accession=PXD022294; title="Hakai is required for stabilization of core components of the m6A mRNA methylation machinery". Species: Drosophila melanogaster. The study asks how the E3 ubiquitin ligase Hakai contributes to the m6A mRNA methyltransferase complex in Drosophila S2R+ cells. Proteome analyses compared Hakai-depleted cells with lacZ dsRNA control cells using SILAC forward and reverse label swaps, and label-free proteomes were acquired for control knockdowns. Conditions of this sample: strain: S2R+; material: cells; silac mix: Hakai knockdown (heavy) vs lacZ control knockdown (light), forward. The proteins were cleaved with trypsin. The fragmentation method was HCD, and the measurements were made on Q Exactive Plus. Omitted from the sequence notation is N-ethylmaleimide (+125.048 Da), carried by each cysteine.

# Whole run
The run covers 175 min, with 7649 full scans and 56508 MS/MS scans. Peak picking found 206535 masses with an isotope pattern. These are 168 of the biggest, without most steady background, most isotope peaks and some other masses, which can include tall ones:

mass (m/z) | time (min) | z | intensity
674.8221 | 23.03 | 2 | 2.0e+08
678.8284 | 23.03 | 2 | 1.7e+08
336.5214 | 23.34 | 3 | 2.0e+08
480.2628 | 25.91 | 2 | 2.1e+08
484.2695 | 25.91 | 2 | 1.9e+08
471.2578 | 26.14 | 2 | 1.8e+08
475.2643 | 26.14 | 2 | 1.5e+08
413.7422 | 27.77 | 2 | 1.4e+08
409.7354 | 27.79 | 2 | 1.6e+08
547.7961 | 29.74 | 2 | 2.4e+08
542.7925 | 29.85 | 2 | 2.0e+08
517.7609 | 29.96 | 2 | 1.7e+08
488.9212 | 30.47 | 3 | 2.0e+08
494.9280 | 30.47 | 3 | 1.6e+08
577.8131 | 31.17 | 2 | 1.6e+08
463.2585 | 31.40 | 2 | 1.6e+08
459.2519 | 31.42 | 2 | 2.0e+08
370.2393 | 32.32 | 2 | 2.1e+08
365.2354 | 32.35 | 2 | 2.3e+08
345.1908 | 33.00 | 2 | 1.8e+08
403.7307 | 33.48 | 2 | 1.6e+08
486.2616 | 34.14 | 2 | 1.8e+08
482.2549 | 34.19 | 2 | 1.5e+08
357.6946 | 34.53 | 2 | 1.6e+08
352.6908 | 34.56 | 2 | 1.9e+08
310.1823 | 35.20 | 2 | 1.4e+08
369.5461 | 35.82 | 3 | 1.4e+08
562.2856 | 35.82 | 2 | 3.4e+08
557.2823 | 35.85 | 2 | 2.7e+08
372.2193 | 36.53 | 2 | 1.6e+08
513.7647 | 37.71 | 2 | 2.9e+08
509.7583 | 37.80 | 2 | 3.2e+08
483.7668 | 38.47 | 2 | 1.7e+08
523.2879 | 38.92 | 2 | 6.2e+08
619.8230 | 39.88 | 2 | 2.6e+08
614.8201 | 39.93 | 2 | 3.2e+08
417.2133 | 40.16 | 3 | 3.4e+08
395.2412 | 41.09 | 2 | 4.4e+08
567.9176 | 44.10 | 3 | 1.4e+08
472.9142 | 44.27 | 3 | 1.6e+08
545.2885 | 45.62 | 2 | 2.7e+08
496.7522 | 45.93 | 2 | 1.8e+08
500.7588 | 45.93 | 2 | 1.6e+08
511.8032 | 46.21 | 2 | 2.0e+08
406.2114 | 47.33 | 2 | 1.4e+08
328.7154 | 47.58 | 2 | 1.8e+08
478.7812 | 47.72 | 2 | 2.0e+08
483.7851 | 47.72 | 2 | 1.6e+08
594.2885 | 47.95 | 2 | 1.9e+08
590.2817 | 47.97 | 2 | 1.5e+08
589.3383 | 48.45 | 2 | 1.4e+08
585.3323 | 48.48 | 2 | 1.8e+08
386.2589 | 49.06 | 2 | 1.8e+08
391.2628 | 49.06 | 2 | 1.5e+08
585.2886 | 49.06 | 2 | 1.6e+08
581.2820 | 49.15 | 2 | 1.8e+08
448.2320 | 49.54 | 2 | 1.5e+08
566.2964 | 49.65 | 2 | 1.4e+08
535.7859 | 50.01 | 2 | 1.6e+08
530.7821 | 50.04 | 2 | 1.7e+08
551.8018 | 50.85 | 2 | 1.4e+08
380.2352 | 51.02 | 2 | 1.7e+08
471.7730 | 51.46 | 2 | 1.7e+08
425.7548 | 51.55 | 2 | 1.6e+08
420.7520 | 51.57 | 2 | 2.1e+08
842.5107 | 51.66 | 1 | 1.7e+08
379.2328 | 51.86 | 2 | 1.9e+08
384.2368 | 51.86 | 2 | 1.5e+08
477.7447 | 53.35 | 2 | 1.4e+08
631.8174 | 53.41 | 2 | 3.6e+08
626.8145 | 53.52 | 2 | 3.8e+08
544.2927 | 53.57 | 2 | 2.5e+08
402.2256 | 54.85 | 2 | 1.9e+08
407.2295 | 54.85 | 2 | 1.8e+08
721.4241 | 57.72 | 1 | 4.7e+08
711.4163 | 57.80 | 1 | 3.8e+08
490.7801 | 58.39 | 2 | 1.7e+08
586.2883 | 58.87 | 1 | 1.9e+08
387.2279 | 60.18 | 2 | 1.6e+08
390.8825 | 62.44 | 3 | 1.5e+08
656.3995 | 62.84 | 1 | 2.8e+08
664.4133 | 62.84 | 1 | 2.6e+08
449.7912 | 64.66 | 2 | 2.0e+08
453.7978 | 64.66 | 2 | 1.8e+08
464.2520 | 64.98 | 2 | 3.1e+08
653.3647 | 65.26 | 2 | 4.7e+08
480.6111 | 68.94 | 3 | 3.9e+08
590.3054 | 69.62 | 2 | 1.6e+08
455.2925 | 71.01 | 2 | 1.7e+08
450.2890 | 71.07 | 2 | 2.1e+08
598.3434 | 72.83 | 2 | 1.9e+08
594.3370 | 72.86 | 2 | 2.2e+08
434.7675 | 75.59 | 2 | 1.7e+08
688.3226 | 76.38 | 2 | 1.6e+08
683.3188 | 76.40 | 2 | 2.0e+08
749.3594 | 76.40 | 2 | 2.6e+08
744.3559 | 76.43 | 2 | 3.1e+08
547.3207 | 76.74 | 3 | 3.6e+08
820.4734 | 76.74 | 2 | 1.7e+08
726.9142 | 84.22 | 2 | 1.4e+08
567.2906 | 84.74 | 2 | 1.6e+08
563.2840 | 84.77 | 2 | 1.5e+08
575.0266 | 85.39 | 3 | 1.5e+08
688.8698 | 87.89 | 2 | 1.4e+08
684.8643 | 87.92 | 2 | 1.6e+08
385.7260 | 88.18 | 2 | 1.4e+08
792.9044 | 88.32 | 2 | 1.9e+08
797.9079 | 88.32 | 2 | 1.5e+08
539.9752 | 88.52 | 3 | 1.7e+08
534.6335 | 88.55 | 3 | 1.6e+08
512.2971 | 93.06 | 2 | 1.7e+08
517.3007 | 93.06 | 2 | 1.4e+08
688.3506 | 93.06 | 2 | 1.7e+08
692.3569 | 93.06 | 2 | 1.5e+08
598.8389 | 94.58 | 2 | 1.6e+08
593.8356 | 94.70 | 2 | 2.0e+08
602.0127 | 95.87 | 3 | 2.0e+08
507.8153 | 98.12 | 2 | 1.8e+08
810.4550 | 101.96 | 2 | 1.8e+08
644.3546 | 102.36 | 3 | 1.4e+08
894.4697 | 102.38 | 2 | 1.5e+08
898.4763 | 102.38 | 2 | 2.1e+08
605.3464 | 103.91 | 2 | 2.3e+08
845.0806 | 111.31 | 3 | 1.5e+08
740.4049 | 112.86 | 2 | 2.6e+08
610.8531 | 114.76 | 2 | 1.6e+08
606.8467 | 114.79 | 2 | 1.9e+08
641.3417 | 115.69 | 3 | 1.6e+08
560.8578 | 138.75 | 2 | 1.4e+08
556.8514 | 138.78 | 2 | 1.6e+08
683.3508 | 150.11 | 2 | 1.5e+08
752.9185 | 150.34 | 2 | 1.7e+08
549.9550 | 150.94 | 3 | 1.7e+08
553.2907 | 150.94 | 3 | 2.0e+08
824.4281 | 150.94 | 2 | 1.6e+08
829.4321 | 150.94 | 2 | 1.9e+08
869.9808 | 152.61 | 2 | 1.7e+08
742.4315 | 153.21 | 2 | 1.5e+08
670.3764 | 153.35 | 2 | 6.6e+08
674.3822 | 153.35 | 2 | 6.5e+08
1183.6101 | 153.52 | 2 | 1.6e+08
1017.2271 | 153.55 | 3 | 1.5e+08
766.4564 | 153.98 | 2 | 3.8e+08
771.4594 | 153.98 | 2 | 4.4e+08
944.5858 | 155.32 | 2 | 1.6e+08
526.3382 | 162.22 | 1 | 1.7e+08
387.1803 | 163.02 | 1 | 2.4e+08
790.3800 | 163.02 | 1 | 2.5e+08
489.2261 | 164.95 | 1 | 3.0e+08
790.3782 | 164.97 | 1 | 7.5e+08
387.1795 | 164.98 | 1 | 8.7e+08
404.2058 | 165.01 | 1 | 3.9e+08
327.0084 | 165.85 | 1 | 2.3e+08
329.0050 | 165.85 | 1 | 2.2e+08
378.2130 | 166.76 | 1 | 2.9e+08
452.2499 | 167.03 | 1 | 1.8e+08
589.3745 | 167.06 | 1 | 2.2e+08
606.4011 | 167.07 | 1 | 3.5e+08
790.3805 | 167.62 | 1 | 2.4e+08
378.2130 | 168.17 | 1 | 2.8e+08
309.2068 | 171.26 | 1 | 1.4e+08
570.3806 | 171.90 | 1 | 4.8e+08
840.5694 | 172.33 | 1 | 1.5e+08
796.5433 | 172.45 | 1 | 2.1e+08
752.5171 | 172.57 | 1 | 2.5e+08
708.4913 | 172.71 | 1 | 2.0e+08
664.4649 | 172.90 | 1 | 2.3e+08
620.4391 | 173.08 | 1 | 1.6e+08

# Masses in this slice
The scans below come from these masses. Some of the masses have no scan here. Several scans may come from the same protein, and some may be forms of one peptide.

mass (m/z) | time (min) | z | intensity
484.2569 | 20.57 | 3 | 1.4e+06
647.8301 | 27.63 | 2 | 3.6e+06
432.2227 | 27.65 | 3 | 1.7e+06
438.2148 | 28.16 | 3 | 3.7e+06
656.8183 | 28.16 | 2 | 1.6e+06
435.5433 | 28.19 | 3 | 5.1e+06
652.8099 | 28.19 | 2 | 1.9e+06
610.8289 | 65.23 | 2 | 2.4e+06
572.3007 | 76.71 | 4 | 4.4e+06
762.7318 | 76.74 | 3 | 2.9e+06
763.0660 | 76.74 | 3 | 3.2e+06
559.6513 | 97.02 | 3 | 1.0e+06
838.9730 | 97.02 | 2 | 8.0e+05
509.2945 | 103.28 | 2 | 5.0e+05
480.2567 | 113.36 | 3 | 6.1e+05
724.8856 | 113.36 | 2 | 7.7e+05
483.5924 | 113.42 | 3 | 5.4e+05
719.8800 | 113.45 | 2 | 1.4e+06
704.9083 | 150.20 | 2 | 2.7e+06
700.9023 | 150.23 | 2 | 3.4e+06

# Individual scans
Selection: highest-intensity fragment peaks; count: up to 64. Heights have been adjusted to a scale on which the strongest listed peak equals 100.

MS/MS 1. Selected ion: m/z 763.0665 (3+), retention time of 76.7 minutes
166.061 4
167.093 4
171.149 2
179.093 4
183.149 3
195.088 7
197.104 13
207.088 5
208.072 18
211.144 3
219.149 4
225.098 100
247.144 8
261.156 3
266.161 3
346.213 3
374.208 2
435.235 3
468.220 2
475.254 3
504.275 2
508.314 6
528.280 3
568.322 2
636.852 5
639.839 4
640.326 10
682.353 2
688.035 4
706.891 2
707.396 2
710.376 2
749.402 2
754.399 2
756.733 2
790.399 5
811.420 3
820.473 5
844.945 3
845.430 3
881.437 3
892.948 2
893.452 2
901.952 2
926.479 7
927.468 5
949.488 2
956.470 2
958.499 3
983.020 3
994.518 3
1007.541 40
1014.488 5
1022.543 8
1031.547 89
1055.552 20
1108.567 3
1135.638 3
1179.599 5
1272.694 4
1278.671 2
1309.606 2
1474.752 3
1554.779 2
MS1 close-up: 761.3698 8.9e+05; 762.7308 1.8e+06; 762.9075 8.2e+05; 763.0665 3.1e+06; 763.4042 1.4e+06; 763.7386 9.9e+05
Match: SHPLYTISDHKPVTSDFTIK with an M+1 precursor (99%)
Protein: Uncharacterized protein, isoform C (Dmel\CG9784, M9PHS8)
Peak labels:
* 225.098 = b2
* 1031.547 = y18 2+
* 1007.541 = y9
* 197.104 = a2
* 640.326 = b11 2+
* 1022.543 = y18-H2O 2+
* 926.479 = y16 2+
* 508.314 = y4
* 636.852 = y11 2+
* 1014.488 = b9
* 207.088 = b2-H2O
* 1272.694 = y11
* 688.035 = y18 3+
* 1474.752 = y13
* 266.161 = internal-HK
* 811.420 = y7
* 211.144 = internal-PL
* 983.020 = y17 2+
* 435.235 = b4
* 1135.638 = y10
* 183.149 = internal-PL-CO
* 475.254 = internal-PLYT
* 844.945 = y15 2+
* 374.208 = internal-PLY
* 756.733 = precursor-H2O 3+
* 504.275 = y9 2+
* 568.322 = y10 2+
* 468.220 = internal-SDHK
* 710.376 = y6

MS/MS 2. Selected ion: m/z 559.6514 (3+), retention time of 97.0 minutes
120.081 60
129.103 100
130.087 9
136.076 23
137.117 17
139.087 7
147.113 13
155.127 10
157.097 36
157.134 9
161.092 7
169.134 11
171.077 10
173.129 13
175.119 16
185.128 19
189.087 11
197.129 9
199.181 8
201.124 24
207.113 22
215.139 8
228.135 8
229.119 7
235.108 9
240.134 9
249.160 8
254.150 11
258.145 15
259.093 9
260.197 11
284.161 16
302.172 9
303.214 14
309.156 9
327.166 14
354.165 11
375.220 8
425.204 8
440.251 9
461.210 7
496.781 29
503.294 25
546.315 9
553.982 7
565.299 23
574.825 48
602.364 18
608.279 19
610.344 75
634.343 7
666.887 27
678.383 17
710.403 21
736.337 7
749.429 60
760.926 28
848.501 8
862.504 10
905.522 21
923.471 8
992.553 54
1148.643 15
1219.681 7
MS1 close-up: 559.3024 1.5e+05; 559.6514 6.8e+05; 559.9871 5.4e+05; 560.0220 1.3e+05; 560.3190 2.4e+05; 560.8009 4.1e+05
Match: GVTSLAGVSGVFVAEKR (99%)
Protein: Uncharacterized protein, isoform C (Dmel\CG9784, M9PHS8)
Peak labels:
* 129.103 = a2
* 610.344 = y12 2+
* 749.429 = y6
* 120.081 = Imm-F
* 992.553 = y9
* 574.825 = y11 2+
* 157.097 = b2
* 496.781 = y9 2+
* 760.926 = y15 2+
* 666.887 = y13 2+
* 503.294 = y4
* 201.124 = internal-VT
* 710.403 = y14 2+
* 905.522 = y8
* 185.128 = internal-LA
* 602.364 = y5
* 284.161 = internal-TSL-H2O
* 175.119 = y1
* 1148.643 = y11
* 258.145 = b3
* 327.166 = b4-H2O
* 303.214 = y2
* 173.129 = internal-VT-CO
* 189.087 = internal-TS
* 171.077 = internal-TS-H2O
* 157.134 = internal-LA-CO
* 546.315 = y10 2+
* 440.251 = b5-H2O
* 240.134 = b3-H2O
* 302.172 = internal-TSL
* 375.220 = y6 2+
* 228.135 = internal-AGV
* 848.501 = y7
* 1219.681 = y12
* 139.087 = b2-H2O
* 161.092 = internal-TS-CO

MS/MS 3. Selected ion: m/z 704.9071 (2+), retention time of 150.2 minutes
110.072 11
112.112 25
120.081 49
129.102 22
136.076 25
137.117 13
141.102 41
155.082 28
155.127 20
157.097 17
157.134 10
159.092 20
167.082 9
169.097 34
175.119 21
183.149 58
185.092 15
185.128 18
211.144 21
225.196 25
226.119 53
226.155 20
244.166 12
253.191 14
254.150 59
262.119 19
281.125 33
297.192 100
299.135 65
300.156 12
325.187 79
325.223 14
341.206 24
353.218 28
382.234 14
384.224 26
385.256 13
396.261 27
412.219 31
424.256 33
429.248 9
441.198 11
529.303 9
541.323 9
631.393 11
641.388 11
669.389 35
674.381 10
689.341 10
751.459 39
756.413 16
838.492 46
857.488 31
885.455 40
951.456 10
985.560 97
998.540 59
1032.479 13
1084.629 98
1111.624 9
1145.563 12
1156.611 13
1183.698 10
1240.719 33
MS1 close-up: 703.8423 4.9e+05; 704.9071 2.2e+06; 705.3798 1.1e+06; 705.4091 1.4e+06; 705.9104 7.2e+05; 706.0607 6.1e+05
Match: APGVVFSPLSLWK[Label:13C(6)15N(2)] (99%)
Protein: Uncharacterized protein, isoform C (Dmel\CG9784, M9PHS8)
Peak labels:
* 297.192 = a4
* 1084.629 = y9
* 985.560 = y8
* 325.187 = b4
* 254.150 = internal-PGV
* 226.119 = b3
* 120.081 = Imm-F
* 838.492 = y7
* 141.102 = a2
* 751.459 = y6
* 669.389 = y12 2+
* 169.097 = b2
* 424.256 = b5
* 1240.719 = y11
* 353.218 = internal-PGVV
* 396.261 = a5
* 341.206 = y2
* 159.092 = Imm-W
* 155.127 = y1
* 137.117 = y1-H2O
* 1183.698 = y10
* 541.323 = y4

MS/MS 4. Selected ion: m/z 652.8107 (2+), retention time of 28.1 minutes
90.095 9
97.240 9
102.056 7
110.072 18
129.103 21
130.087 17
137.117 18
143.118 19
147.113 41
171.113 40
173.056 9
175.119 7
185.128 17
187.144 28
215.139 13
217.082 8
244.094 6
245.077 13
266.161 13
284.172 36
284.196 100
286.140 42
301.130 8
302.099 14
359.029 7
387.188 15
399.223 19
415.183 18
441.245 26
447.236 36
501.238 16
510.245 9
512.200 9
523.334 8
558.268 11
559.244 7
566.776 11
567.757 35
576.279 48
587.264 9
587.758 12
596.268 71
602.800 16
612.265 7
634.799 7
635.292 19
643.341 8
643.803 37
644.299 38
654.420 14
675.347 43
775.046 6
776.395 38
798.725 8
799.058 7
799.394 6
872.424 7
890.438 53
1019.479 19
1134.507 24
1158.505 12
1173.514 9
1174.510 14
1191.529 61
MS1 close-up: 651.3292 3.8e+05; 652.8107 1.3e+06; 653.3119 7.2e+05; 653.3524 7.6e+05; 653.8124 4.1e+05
Match: IGDENTVEYHK (99%)
Protein: Uncharacterized protein, isoform C (Dmel\CG9784, M9PHS8)
Peak labels:
* 596.268 = y10 2+
* 1191.529 = y10
* 890.438 = y7
* 576.279 = y4
* 675.347 = y5
* 286.140 = b3
* 147.113 = y1
* 171.113 = b2
* 644.299 = precursor-NH3 2+
* 776.395 = y6
* 643.803 = precursor-H2O 2+
* 284.172 = y2
* 447.236 = y3
* 567.757 = y9 2+
* 1134.507 = y9
* 129.103 = y1-H2O
* 1019.479 = y8
* 143.118 = a2
* 110.072 = Imm-H
* 415.183 = b4
* 130.087 = y1-NH3
* 501.238 = y8-H2O 2+
* 387.188 = a4
* 1174.510 = y10-NH3
* 302.099 = internal-GDE
* 266.161 = y2-H2O
* 245.077 = internal-DE
* 587.758 = y10-NH3 2+
* 1158.505 = b10
* 558.268 = y4-H2O
* 1173.514 = y10-H2O
* 512.200 = b5-NH3
* 510.245 = y8 2+
* 587.264 = y10-H2O 2+
* 173.056 = internal-GD
* 301.130 = internal-YH
* 217.082 = internal-DE-CO
* 102.056 = Imm-E
* 872.424 = y7-H2O
* 612.265 = b6-H2O
* 244.094 = internal-EN

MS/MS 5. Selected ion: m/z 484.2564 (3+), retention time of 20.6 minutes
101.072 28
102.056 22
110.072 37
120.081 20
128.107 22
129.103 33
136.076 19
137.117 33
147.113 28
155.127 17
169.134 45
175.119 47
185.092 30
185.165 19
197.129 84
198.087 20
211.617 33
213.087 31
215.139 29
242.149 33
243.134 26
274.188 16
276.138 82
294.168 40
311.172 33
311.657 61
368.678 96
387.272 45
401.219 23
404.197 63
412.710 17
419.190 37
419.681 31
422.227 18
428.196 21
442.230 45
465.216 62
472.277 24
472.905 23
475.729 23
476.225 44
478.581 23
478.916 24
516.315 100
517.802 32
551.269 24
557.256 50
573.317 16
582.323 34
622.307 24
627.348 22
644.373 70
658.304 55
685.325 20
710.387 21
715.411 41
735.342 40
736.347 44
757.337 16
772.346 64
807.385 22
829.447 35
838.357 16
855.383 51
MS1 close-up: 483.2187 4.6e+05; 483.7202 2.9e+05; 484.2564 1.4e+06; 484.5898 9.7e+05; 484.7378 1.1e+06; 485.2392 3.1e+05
Match: RHQEANAQELVR (99%)
Protein: Uncharacterized protein, isoform C (Dmel\CG9784, M9PHS8)
Peak labels:
* 516.315 = y4
* 368.678 = b6 2+
* 276.138 = b4 2+
* 644.373 = y5
* 404.197 = b7 2+
* 311.657 = b5 2+
* 175.119 = y1
* 387.272 = y3
* 442.230 = internal-AQEL
* 736.347 = b6
* 715.411 = y6
* 294.168 = b2
* 110.072 = Imm-H
* 829.447 = y7
* 211.617 = b3 2+
* 215.139 = internal-EL-CO
* 101.072 = Imm-Q
* 243.134 = internal-EL
* 551.269 = b4
* 622.307 = b5
* 478.916 = precursor-NH3 3+ isotope
* 478.581 = precursor-NH3 3+
* 102.056 = Imm-E
* 627.348 = y5-NH3
* 807.385 = b7
* 422.227 = b3
* 274.188 = y2

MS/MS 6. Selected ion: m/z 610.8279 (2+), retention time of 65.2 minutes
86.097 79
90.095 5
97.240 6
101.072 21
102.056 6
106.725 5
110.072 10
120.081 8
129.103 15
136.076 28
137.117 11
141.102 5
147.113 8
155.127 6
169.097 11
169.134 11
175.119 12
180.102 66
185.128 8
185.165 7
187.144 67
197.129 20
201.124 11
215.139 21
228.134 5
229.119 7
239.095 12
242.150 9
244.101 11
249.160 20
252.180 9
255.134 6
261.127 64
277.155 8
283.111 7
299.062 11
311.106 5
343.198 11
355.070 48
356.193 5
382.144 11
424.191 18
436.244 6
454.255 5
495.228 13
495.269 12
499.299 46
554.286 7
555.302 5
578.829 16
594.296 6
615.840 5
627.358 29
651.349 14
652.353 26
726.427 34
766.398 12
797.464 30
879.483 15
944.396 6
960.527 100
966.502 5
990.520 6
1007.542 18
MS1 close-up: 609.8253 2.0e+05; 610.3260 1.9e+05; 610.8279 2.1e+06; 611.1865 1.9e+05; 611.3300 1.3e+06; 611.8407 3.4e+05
Match: IM[Oxidation]YAVQPLNR (99%)
Protein: Uncharacterized protein, isoform C (Dmel\CG9784, M9PHS8)
Peak labels:
* 960.527 = y8
* 86.097 = Imm-L/I
* 261.127 = b2
* 499.299 = y4
* 726.427 = y6
* 797.464 = y7
* 627.358 = y5
* 136.076 = Imm-Y
* 101.072 = Imm-Q
* 197.129 = b2-CH4SO
* 424.191 = b3
* 578.829 = precursor-CH4SO 2+
* 495.228 = b4
* 175.119 = y1
* 382.144 = internal-M[Oxidation]YA
* 554.286 = y9 2+
* 283.111 = internal-M[Oxidation]Y-CO
* 594.296 = b5
* 311.106 = internal-M[Oxidation]Y
* 228.134 = internal-VQ

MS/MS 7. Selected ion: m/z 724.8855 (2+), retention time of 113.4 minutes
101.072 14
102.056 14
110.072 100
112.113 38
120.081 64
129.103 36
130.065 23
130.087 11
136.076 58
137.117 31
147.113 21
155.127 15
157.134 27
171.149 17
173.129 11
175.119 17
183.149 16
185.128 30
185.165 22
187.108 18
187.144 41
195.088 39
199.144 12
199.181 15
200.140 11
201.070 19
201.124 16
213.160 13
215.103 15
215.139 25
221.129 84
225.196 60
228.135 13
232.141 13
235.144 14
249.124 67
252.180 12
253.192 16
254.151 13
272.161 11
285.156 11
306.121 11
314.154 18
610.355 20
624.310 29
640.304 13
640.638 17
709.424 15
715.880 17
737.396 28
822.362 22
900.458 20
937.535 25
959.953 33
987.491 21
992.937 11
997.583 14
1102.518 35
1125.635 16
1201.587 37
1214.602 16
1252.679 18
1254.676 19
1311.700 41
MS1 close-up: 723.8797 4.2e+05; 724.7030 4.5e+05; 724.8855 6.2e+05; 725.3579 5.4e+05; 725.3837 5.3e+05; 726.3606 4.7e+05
Match: HGEQYLLIYFR[Label:13C(6)15N(4)] (99%)
Protein: Uncharacterized protein, isoform C (Dmel\CG9784, M9PHS8)
Peak labels:
* 110.072 = Imm-H
* 120.081 = Imm-F
* 136.076 = Imm-Y
* 1311.700 = y10
* 195.088 = b2
* 185.128 = y1
* 624.310 = b10-NH3 2+
* 1254.676 = y9
* 715.880 = precursor-H2O 2+
* 1125.635 = y8
* 102.056 = Imm-E
* 101.072 = Imm-Q
* 997.583 = y7
* 306.121 = b3-H2O

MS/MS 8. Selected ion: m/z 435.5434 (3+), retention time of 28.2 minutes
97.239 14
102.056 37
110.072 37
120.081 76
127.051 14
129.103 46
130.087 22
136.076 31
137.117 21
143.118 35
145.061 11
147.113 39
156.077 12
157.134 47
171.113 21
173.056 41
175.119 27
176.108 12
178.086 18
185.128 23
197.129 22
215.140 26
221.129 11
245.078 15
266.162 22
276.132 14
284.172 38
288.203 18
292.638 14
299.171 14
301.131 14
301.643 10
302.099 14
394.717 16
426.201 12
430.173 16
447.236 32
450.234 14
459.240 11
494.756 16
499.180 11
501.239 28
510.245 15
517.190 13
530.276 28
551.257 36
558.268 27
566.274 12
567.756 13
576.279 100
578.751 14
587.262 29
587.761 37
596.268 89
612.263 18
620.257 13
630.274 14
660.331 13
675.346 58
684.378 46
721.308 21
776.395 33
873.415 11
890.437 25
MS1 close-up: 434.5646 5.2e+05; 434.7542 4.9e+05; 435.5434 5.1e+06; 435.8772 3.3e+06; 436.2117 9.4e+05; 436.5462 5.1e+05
Same neutral mass as scan 4, at another charge and at about the same time. The peaks in common include scan 4's y3, y4, y5, y6, y7, y8 2+, y9 2+ and y10 2+.
Match: IGDENTVEYHK (99%)
Protein: Uncharacterized protein, isoform C (Dmel\CG9784, M9PHS8)
Peak labels:
* 576.279 = y4
* 596.268 = y10 2+
* 675.346 = y5
* 129.103 = y1-H2O
* 173.056 = internal-GD
* 147.113 = y1
* 284.172 = y2
* 587.761 = y10-NH3 2+
* 102.056 = Imm-E
* 110.072 = Imm-H
* 143.118 = a2
* 776.395 = y6
* 447.236 = y3
* 136.076 = Imm-Y
* 587.262 = y10-H2O 2+
* 501.239 = y8-H2O 2+
* 558.268 = y4-H2O
* 890.437 = y7
* 130.087 = y1-NH3
* 266.162 = y2-H2O
* 171.113 = b2
* 612.263 = b6-H2O
* 430.173 = internal-EYH
* 510.245 = y8 2+
* 245.078 = internal-DE
* 301.131 = internal-YH
* 630.274 = b6
* 302.099 = internal-GDE
* 567.756 = y9 2+
* 873.415 = y7-NH3
* 145.061 = internal-GD-CO

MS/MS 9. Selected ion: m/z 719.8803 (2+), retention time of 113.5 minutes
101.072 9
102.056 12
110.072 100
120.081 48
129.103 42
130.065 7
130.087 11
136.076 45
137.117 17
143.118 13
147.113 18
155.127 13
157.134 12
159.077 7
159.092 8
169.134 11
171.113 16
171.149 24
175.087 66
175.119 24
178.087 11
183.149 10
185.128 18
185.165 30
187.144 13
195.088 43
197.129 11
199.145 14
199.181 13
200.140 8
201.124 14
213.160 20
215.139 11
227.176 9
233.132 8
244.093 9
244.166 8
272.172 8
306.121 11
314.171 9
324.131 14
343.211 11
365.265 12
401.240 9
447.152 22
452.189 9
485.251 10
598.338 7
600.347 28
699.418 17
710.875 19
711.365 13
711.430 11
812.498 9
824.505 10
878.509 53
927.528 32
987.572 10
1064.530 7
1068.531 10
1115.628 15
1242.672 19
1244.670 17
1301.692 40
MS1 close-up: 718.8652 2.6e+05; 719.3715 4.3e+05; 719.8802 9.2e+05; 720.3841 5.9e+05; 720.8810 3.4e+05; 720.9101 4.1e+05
Against scan 7, this peptide measures about 10.01 Da lighter. The peaks in common include scan 7's b2. Shifted by that mass: that scan's y1 to 175.119, y7 to 987.572, y8 to 1115.628, y9 to 1244.670, y10 to 1301.692.
Match: HGEQYLLIYFR (99%)
Protein: Uncharacterized protein, isoform C (Dmel\CG9784, M9PHS8)
Peak labels:
* 110.072 = Imm-H
* 120.081 = Imm-F
* 136.076 = Imm-Y
* 195.088 = b2
* 1301.692 = y10
* 175.119 = y1
* 710.875 = precursor-H2O 2+
* 1244.670 = y9
* 1115.628 = y8
* 324.131 = b3
* 711.365 = precursor-NH3 2+
* 102.056 = Imm-E
* 306.121 = b3-H2O
* 824.505 = y6
* 987.572 = y7
* 485.251 = y3
* 101.072 = Imm-Q
* 452.189 = b4
* 598.338 = y4

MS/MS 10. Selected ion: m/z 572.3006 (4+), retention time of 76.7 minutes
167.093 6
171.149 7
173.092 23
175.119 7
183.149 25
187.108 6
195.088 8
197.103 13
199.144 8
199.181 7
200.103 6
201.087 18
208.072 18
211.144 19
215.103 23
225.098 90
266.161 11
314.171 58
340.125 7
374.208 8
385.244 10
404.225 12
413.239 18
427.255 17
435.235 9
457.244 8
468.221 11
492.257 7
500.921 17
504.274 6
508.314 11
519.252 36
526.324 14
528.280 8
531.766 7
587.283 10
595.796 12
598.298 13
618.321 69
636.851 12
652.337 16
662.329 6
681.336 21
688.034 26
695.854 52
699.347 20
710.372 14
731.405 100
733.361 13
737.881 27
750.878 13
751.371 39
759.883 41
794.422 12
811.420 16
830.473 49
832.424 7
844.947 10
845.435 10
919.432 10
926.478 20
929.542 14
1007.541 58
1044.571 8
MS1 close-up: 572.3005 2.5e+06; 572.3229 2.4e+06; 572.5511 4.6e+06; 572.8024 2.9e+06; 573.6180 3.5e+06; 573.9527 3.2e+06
Match: SHPLYTISDHKPVTSDFTIK (99%)
Protein: Uncharacterized protein, isoform C (Dmel\CG9784, M9PHS8)
Peak labels:
* 225.098 = b2
* 1007.541 = y9
* 737.881 = y13 2+
* 688.034 = y18 3+
* 681.336 = b6-H2O
* 926.478 = y16 2+
* 699.347 = b6
* 811.420 = y7
* 710.372 = y6
* 598.298 = b5
* 197.103 = a2
* 636.851 = y11 2+
* 794.422 = y14 2+
* 508.314 = y4
* 468.221 = internal-SDHK
* 844.947 = y15 2+
* 435.235 = b4
* 374.208 = internal-PLY
* 340.125 = internal-SDH
* 832.424 = b15 2+
* 492.257 = y13 3+
* 504.274 = y9 2+
Further peaks fit a co-eluting peptide: VDVVLVDTAGR [z=2] - y1 175.119, b2 215.103, b3 314.171, y4 404.225, b4 413.239, y5 519.252, b5 526.324, y6 618.321, y7 731.405, y8 830.473, y9 929.542, y10 1044.571

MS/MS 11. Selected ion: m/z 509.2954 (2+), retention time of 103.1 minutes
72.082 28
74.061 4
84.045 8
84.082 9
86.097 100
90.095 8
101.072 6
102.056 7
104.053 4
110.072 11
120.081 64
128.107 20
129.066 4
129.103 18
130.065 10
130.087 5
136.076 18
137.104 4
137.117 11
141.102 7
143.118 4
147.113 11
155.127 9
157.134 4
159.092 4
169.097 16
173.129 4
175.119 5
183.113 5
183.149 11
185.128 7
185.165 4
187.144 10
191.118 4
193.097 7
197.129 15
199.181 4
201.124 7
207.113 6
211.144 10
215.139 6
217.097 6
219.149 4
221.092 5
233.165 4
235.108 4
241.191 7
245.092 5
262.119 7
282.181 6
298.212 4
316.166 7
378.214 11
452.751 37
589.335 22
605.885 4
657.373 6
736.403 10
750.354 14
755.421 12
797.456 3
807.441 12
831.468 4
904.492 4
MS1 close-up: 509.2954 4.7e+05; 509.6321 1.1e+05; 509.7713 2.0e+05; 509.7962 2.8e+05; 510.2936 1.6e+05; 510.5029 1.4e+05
Match: LPAFPPTFK (98%)
Protein: Uncharacterized protein, isoform C (Dmel\CG9784, M9PHS8)
Peak labels:
* 86.097 = Imm-L/I
* 120.081 = Imm-F
* 452.751 = y8 2+
* 589.335 = y5
* 129.103 = y1-H2O
* 169.097 = internal-PA
* 807.441 = y7
* 147.113 = y1
* 183.149 = a2
* 736.403 = y6
* 211.144 = b2
* 84.082 = Imm-K-NH3
* 141.102 = internal-PA-CO
* 316.166 = internal-PAF
* 282.181 = b3
* 130.087 = y1-NH3
* 904.492 = y8
* 74.061 = Imm-T

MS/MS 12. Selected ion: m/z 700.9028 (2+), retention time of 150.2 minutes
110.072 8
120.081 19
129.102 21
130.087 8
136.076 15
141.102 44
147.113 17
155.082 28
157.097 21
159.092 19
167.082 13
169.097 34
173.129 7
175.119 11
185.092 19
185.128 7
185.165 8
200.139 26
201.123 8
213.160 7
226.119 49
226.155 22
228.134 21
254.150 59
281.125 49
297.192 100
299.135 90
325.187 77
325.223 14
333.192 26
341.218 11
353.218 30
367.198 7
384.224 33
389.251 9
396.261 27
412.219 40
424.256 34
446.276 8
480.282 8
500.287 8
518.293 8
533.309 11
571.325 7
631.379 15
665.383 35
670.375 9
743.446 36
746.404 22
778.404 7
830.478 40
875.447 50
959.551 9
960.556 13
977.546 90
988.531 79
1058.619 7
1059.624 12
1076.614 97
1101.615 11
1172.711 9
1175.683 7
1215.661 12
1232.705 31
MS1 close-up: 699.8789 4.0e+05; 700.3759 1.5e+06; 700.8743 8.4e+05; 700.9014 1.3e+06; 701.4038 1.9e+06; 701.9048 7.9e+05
Relative to scan 3, this peptide measures about 8.01 Da lighter. Recurring here: that scan's b2, b3, b4 and b5. Shifted by that mass: that scan's y1 to 147.113, y2 to 333.192, y4 to 533.309, y6 to 743.446, y7 to 830.478.
Match: APGVVFSPLSLWK (99%)
Protein: Uncharacterized protein, isoform C (Dmel\CG9784, M9PHS8)
Peak labels:
* 297.192 = a4
* 1076.614 = y9
* 977.546 = y8
* 325.187 = b4
* 254.150 = internal-PGV
* 226.119 = b3
* 141.102 = a2
* 830.478 = y7
* 743.446 = y6
* 665.383 = y12 2+
* 169.097 = b2
* 424.256 = b5
* 1232.705 = y11
* 353.218 = internal-PGVV
* 155.082 = internal-PG
* 396.261 = a5
* 333.192 = y2
* 157.097 = internal-GV
* 129.102 = y1-H2O
* 120.081 = Imm-F
* 159.092 = Imm-W
* 185.092 = internal-SP
* 147.113 = y1
* 167.082 = internal-SP-H2O
* 533.309 = y4
* 446.276 = y3
* 500.287 = internal-LSLW
* 201.123 = internal-LS
* 130.087 = y1-NH3
* 1175.683 = y10
* 173.129 = internal-LS-CO
* 571.325 = b6

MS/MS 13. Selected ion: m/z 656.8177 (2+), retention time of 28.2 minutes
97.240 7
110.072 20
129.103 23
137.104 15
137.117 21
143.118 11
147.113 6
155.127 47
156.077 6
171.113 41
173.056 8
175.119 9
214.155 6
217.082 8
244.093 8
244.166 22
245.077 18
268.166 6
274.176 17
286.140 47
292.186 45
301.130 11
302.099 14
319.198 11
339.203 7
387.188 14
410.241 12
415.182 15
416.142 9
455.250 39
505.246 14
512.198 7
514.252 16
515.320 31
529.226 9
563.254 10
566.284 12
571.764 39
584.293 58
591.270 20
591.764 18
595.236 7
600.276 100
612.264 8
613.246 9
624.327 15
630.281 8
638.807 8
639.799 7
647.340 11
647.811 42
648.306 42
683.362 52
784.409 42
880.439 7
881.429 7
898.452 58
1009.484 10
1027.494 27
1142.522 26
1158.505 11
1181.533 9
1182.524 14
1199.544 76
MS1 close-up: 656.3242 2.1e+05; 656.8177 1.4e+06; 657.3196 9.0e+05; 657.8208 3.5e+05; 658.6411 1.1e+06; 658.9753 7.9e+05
Relative to scan 8, this peptide measures about 8.01 Da heavier. Shared peaks include scan 8's b2. Shifted by that mass: that scan's y1 to 155.127, y2 to 292.186, y3 to 455.250, y4 to 584.293, y5 to 683.362.
Match: IGDENTVEYHK[Label:13C(6)15N(2)] (99%)
Protein: Uncharacterized protein, isoform C (Dmel\CG9784, M9PHS8)
Peak labels:
* 600.276 = y10 2+
* 1199.544 = y10
* 584.293 = y4
* 898.452 = y7
* 683.362 = y5
* 286.140 = b3
* 155.127 = y1
* 292.186 = y2
* 648.306 = precursor-NH3 2+
* 784.409 = y6
* 647.811 = precursor-H2O 2+
* 171.113 = b2
* 455.250 = y3
* 571.764 = y9 2+
* 1027.494 = y8
* 1142.522 = y9
* 137.117 = y1-H2O
* 110.072 = Imm-H
* 591.270 = y10-H2O 2+
* 245.077 = internal-DE
* 591.764 = y10-NH3 2+
* 274.176 = y2-H2O
* 514.252 = y8 2+
* 415.182 = b4
* 505.246 = y8-H2O 2+
* 1182.524 = y10-NH3
* 302.099 = internal-GDE
* 387.188 = a4
* 566.284 = y4-H2O
* 301.130 = internal-YH
* 1158.505 = b10
* 143.118 = a2
* 563.254 = y9-NH3 2+
* 1009.484 = y8-H2O
* 1181.533 = y10-H2O
* 416.142 = internal-GDEN
* 529.226 = b5
* 613.246 = b6-NH3
* 173.056 = internal-GD
* 612.264 = b6-H2O
* 217.082 = internal-DE-CO
* 244.093 = internal-EN
* 880.439 = y7-H2O
* 881.429 = y7-NH3
* 512.198 = b5-NH3

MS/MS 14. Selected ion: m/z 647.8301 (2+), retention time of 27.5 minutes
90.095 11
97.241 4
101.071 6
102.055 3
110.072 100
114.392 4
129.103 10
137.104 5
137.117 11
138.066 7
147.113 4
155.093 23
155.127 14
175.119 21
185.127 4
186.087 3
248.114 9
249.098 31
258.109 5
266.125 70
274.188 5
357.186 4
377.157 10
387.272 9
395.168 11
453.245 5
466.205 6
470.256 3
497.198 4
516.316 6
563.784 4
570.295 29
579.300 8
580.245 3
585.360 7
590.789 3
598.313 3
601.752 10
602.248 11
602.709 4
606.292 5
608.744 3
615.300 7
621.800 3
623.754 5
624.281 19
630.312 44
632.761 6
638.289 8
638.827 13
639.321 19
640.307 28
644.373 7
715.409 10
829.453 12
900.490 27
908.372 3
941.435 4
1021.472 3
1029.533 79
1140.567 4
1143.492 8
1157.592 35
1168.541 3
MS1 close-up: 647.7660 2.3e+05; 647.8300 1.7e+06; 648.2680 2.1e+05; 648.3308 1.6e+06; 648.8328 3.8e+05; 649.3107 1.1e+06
Relative to scan 5, the neutral mass is about 156.10 Da lighter. The peaks in common include scan 5's y1, y2, y3, y4, y5, y6 and y7. Moved by the same mass: scan 5's b3 to 266.125 (b2 here), b4 to 395.168 (b3 here), b5 to 466.205 (b4 here), b6 to 580.245 (b5 here).
Match: HQEANAQELVR (99%)
Protein: Uncharacterized protein, isoform C (Dmel\CG9784, M9PHS8)
Peak labels:
* 110.072 = Imm-H
* 1029.533 = y9
* 266.125 = b2
* 1157.592 = y10
* 249.098 = b2-NH3
* 570.295 = y10-H2O 2+
* 900.490 = y8
* 175.119 = y1
* 639.321 = precursor-NH3 2+
* 638.827 = precursor-H2O 2+
* 829.453 = y7
* 395.168 = b3
* 715.409 = y6
* 377.157 = b3-H2O
* 387.272 = y3
* 248.114 = b2-H2O
* 579.300 = y10 2+
* 644.373 = y5
* 516.316 = y4
* 466.205 = b4
* 101.071 = Imm-Q
* 258.109 = internal-QE
* 274.188 = y2
* 1140.567 = y10-NH3
* 102.055 = Imm-E
* 1021.472 = b9
* 186.087 = internal-AN
* 580.245 = b5

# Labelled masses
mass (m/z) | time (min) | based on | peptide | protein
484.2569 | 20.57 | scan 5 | RHQEANAQELVR | Uncharacterized protein, isoform C (M9PHS8)
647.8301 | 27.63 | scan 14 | HQEANAQELVR | Uncharacterized protein, isoform C (M9PHS8)
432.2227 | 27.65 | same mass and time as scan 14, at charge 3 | HQEANAQELVR | Uncharacterized protein, isoform C (M9PHS8)
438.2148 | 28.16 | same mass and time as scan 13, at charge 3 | IGDENTVEYHK[Label:13C(6)15N(2)] | Uncharacterized protein, isoform C (M9PHS8)
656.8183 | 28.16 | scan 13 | IGDENTVEYHK[Label:13C(6)15N(2)] | Uncharacterized protein, isoform C (M9PHS8)
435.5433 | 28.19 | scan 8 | IGDENTVEYHK | Uncharacterized protein, isoform C (M9PHS8)
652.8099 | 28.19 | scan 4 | IGDENTVEYHK | Uncharacterized protein, isoform C (M9PHS8)
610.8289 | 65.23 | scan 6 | IM[Oxidation]YAVQPLNR | Uncharacterized protein, isoform C (M9PHS8)
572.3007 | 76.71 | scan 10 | SHPLYTISDHKPVTSDFTIK | Uncharacterized protein, isoform C (M9PHS8)
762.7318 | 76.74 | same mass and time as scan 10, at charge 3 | SHPLYTISDHKPVTSDFTIK | Uncharacterized protein, isoform C (M9PHS8)
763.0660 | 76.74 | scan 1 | SHPLYTISDHKPVTSDFTIK with an M+1 precursor | Uncharacterized protein, isoform C (M9PHS8)
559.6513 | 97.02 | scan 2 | GVTSLAGVSGVFVAEKR | Uncharacterized protein, isoform C (M9PHS8)
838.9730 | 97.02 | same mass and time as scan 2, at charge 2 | GVTSLAGVSGVFVAEKR | Uncharacterized protein, isoform C (M9PHS8)
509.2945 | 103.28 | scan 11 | LPAFPPTFK | Uncharacterized protein, isoform C (M9PHS8)
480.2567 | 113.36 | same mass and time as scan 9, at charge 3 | HGEQYLLIYFR | Uncharacterized protein, isoform C (M9PHS8)
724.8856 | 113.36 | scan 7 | HGEQYLLIYFR[Label:13C(6)15N(4)] | Uncharacterized protein, isoform C (M9PHS8)
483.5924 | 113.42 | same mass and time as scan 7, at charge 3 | HGEQYLLIYFR[Label:13C(6)15N(4)] | Uncharacterized protein, isoform C (M9PHS8)
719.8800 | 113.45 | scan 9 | HGEQYLLIYFR | Uncharacterized protein, isoform C (M9PHS8)
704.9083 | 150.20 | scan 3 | APGVVFSPLSLWK[Label:13C(6)15N(2)] | Uncharacterized protein, isoform C (M9PHS8)
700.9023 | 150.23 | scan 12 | APGVVFSPLSLWK | Uncharacterized protein, isoform C (M9PHS8)

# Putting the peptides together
- Scans 1, 2, 3, 4, 5, 6, 7, 8, 9, 10, 11, 12, 13 and 14: 9 peptides of Uncharacterized protein, isoform C (Dmel\CG9784, M9PHS8). These scans cover residues 271-279, 299-308, 323-342, 349-372, 442-453, 464-474 and 480-496 of its 519 residues.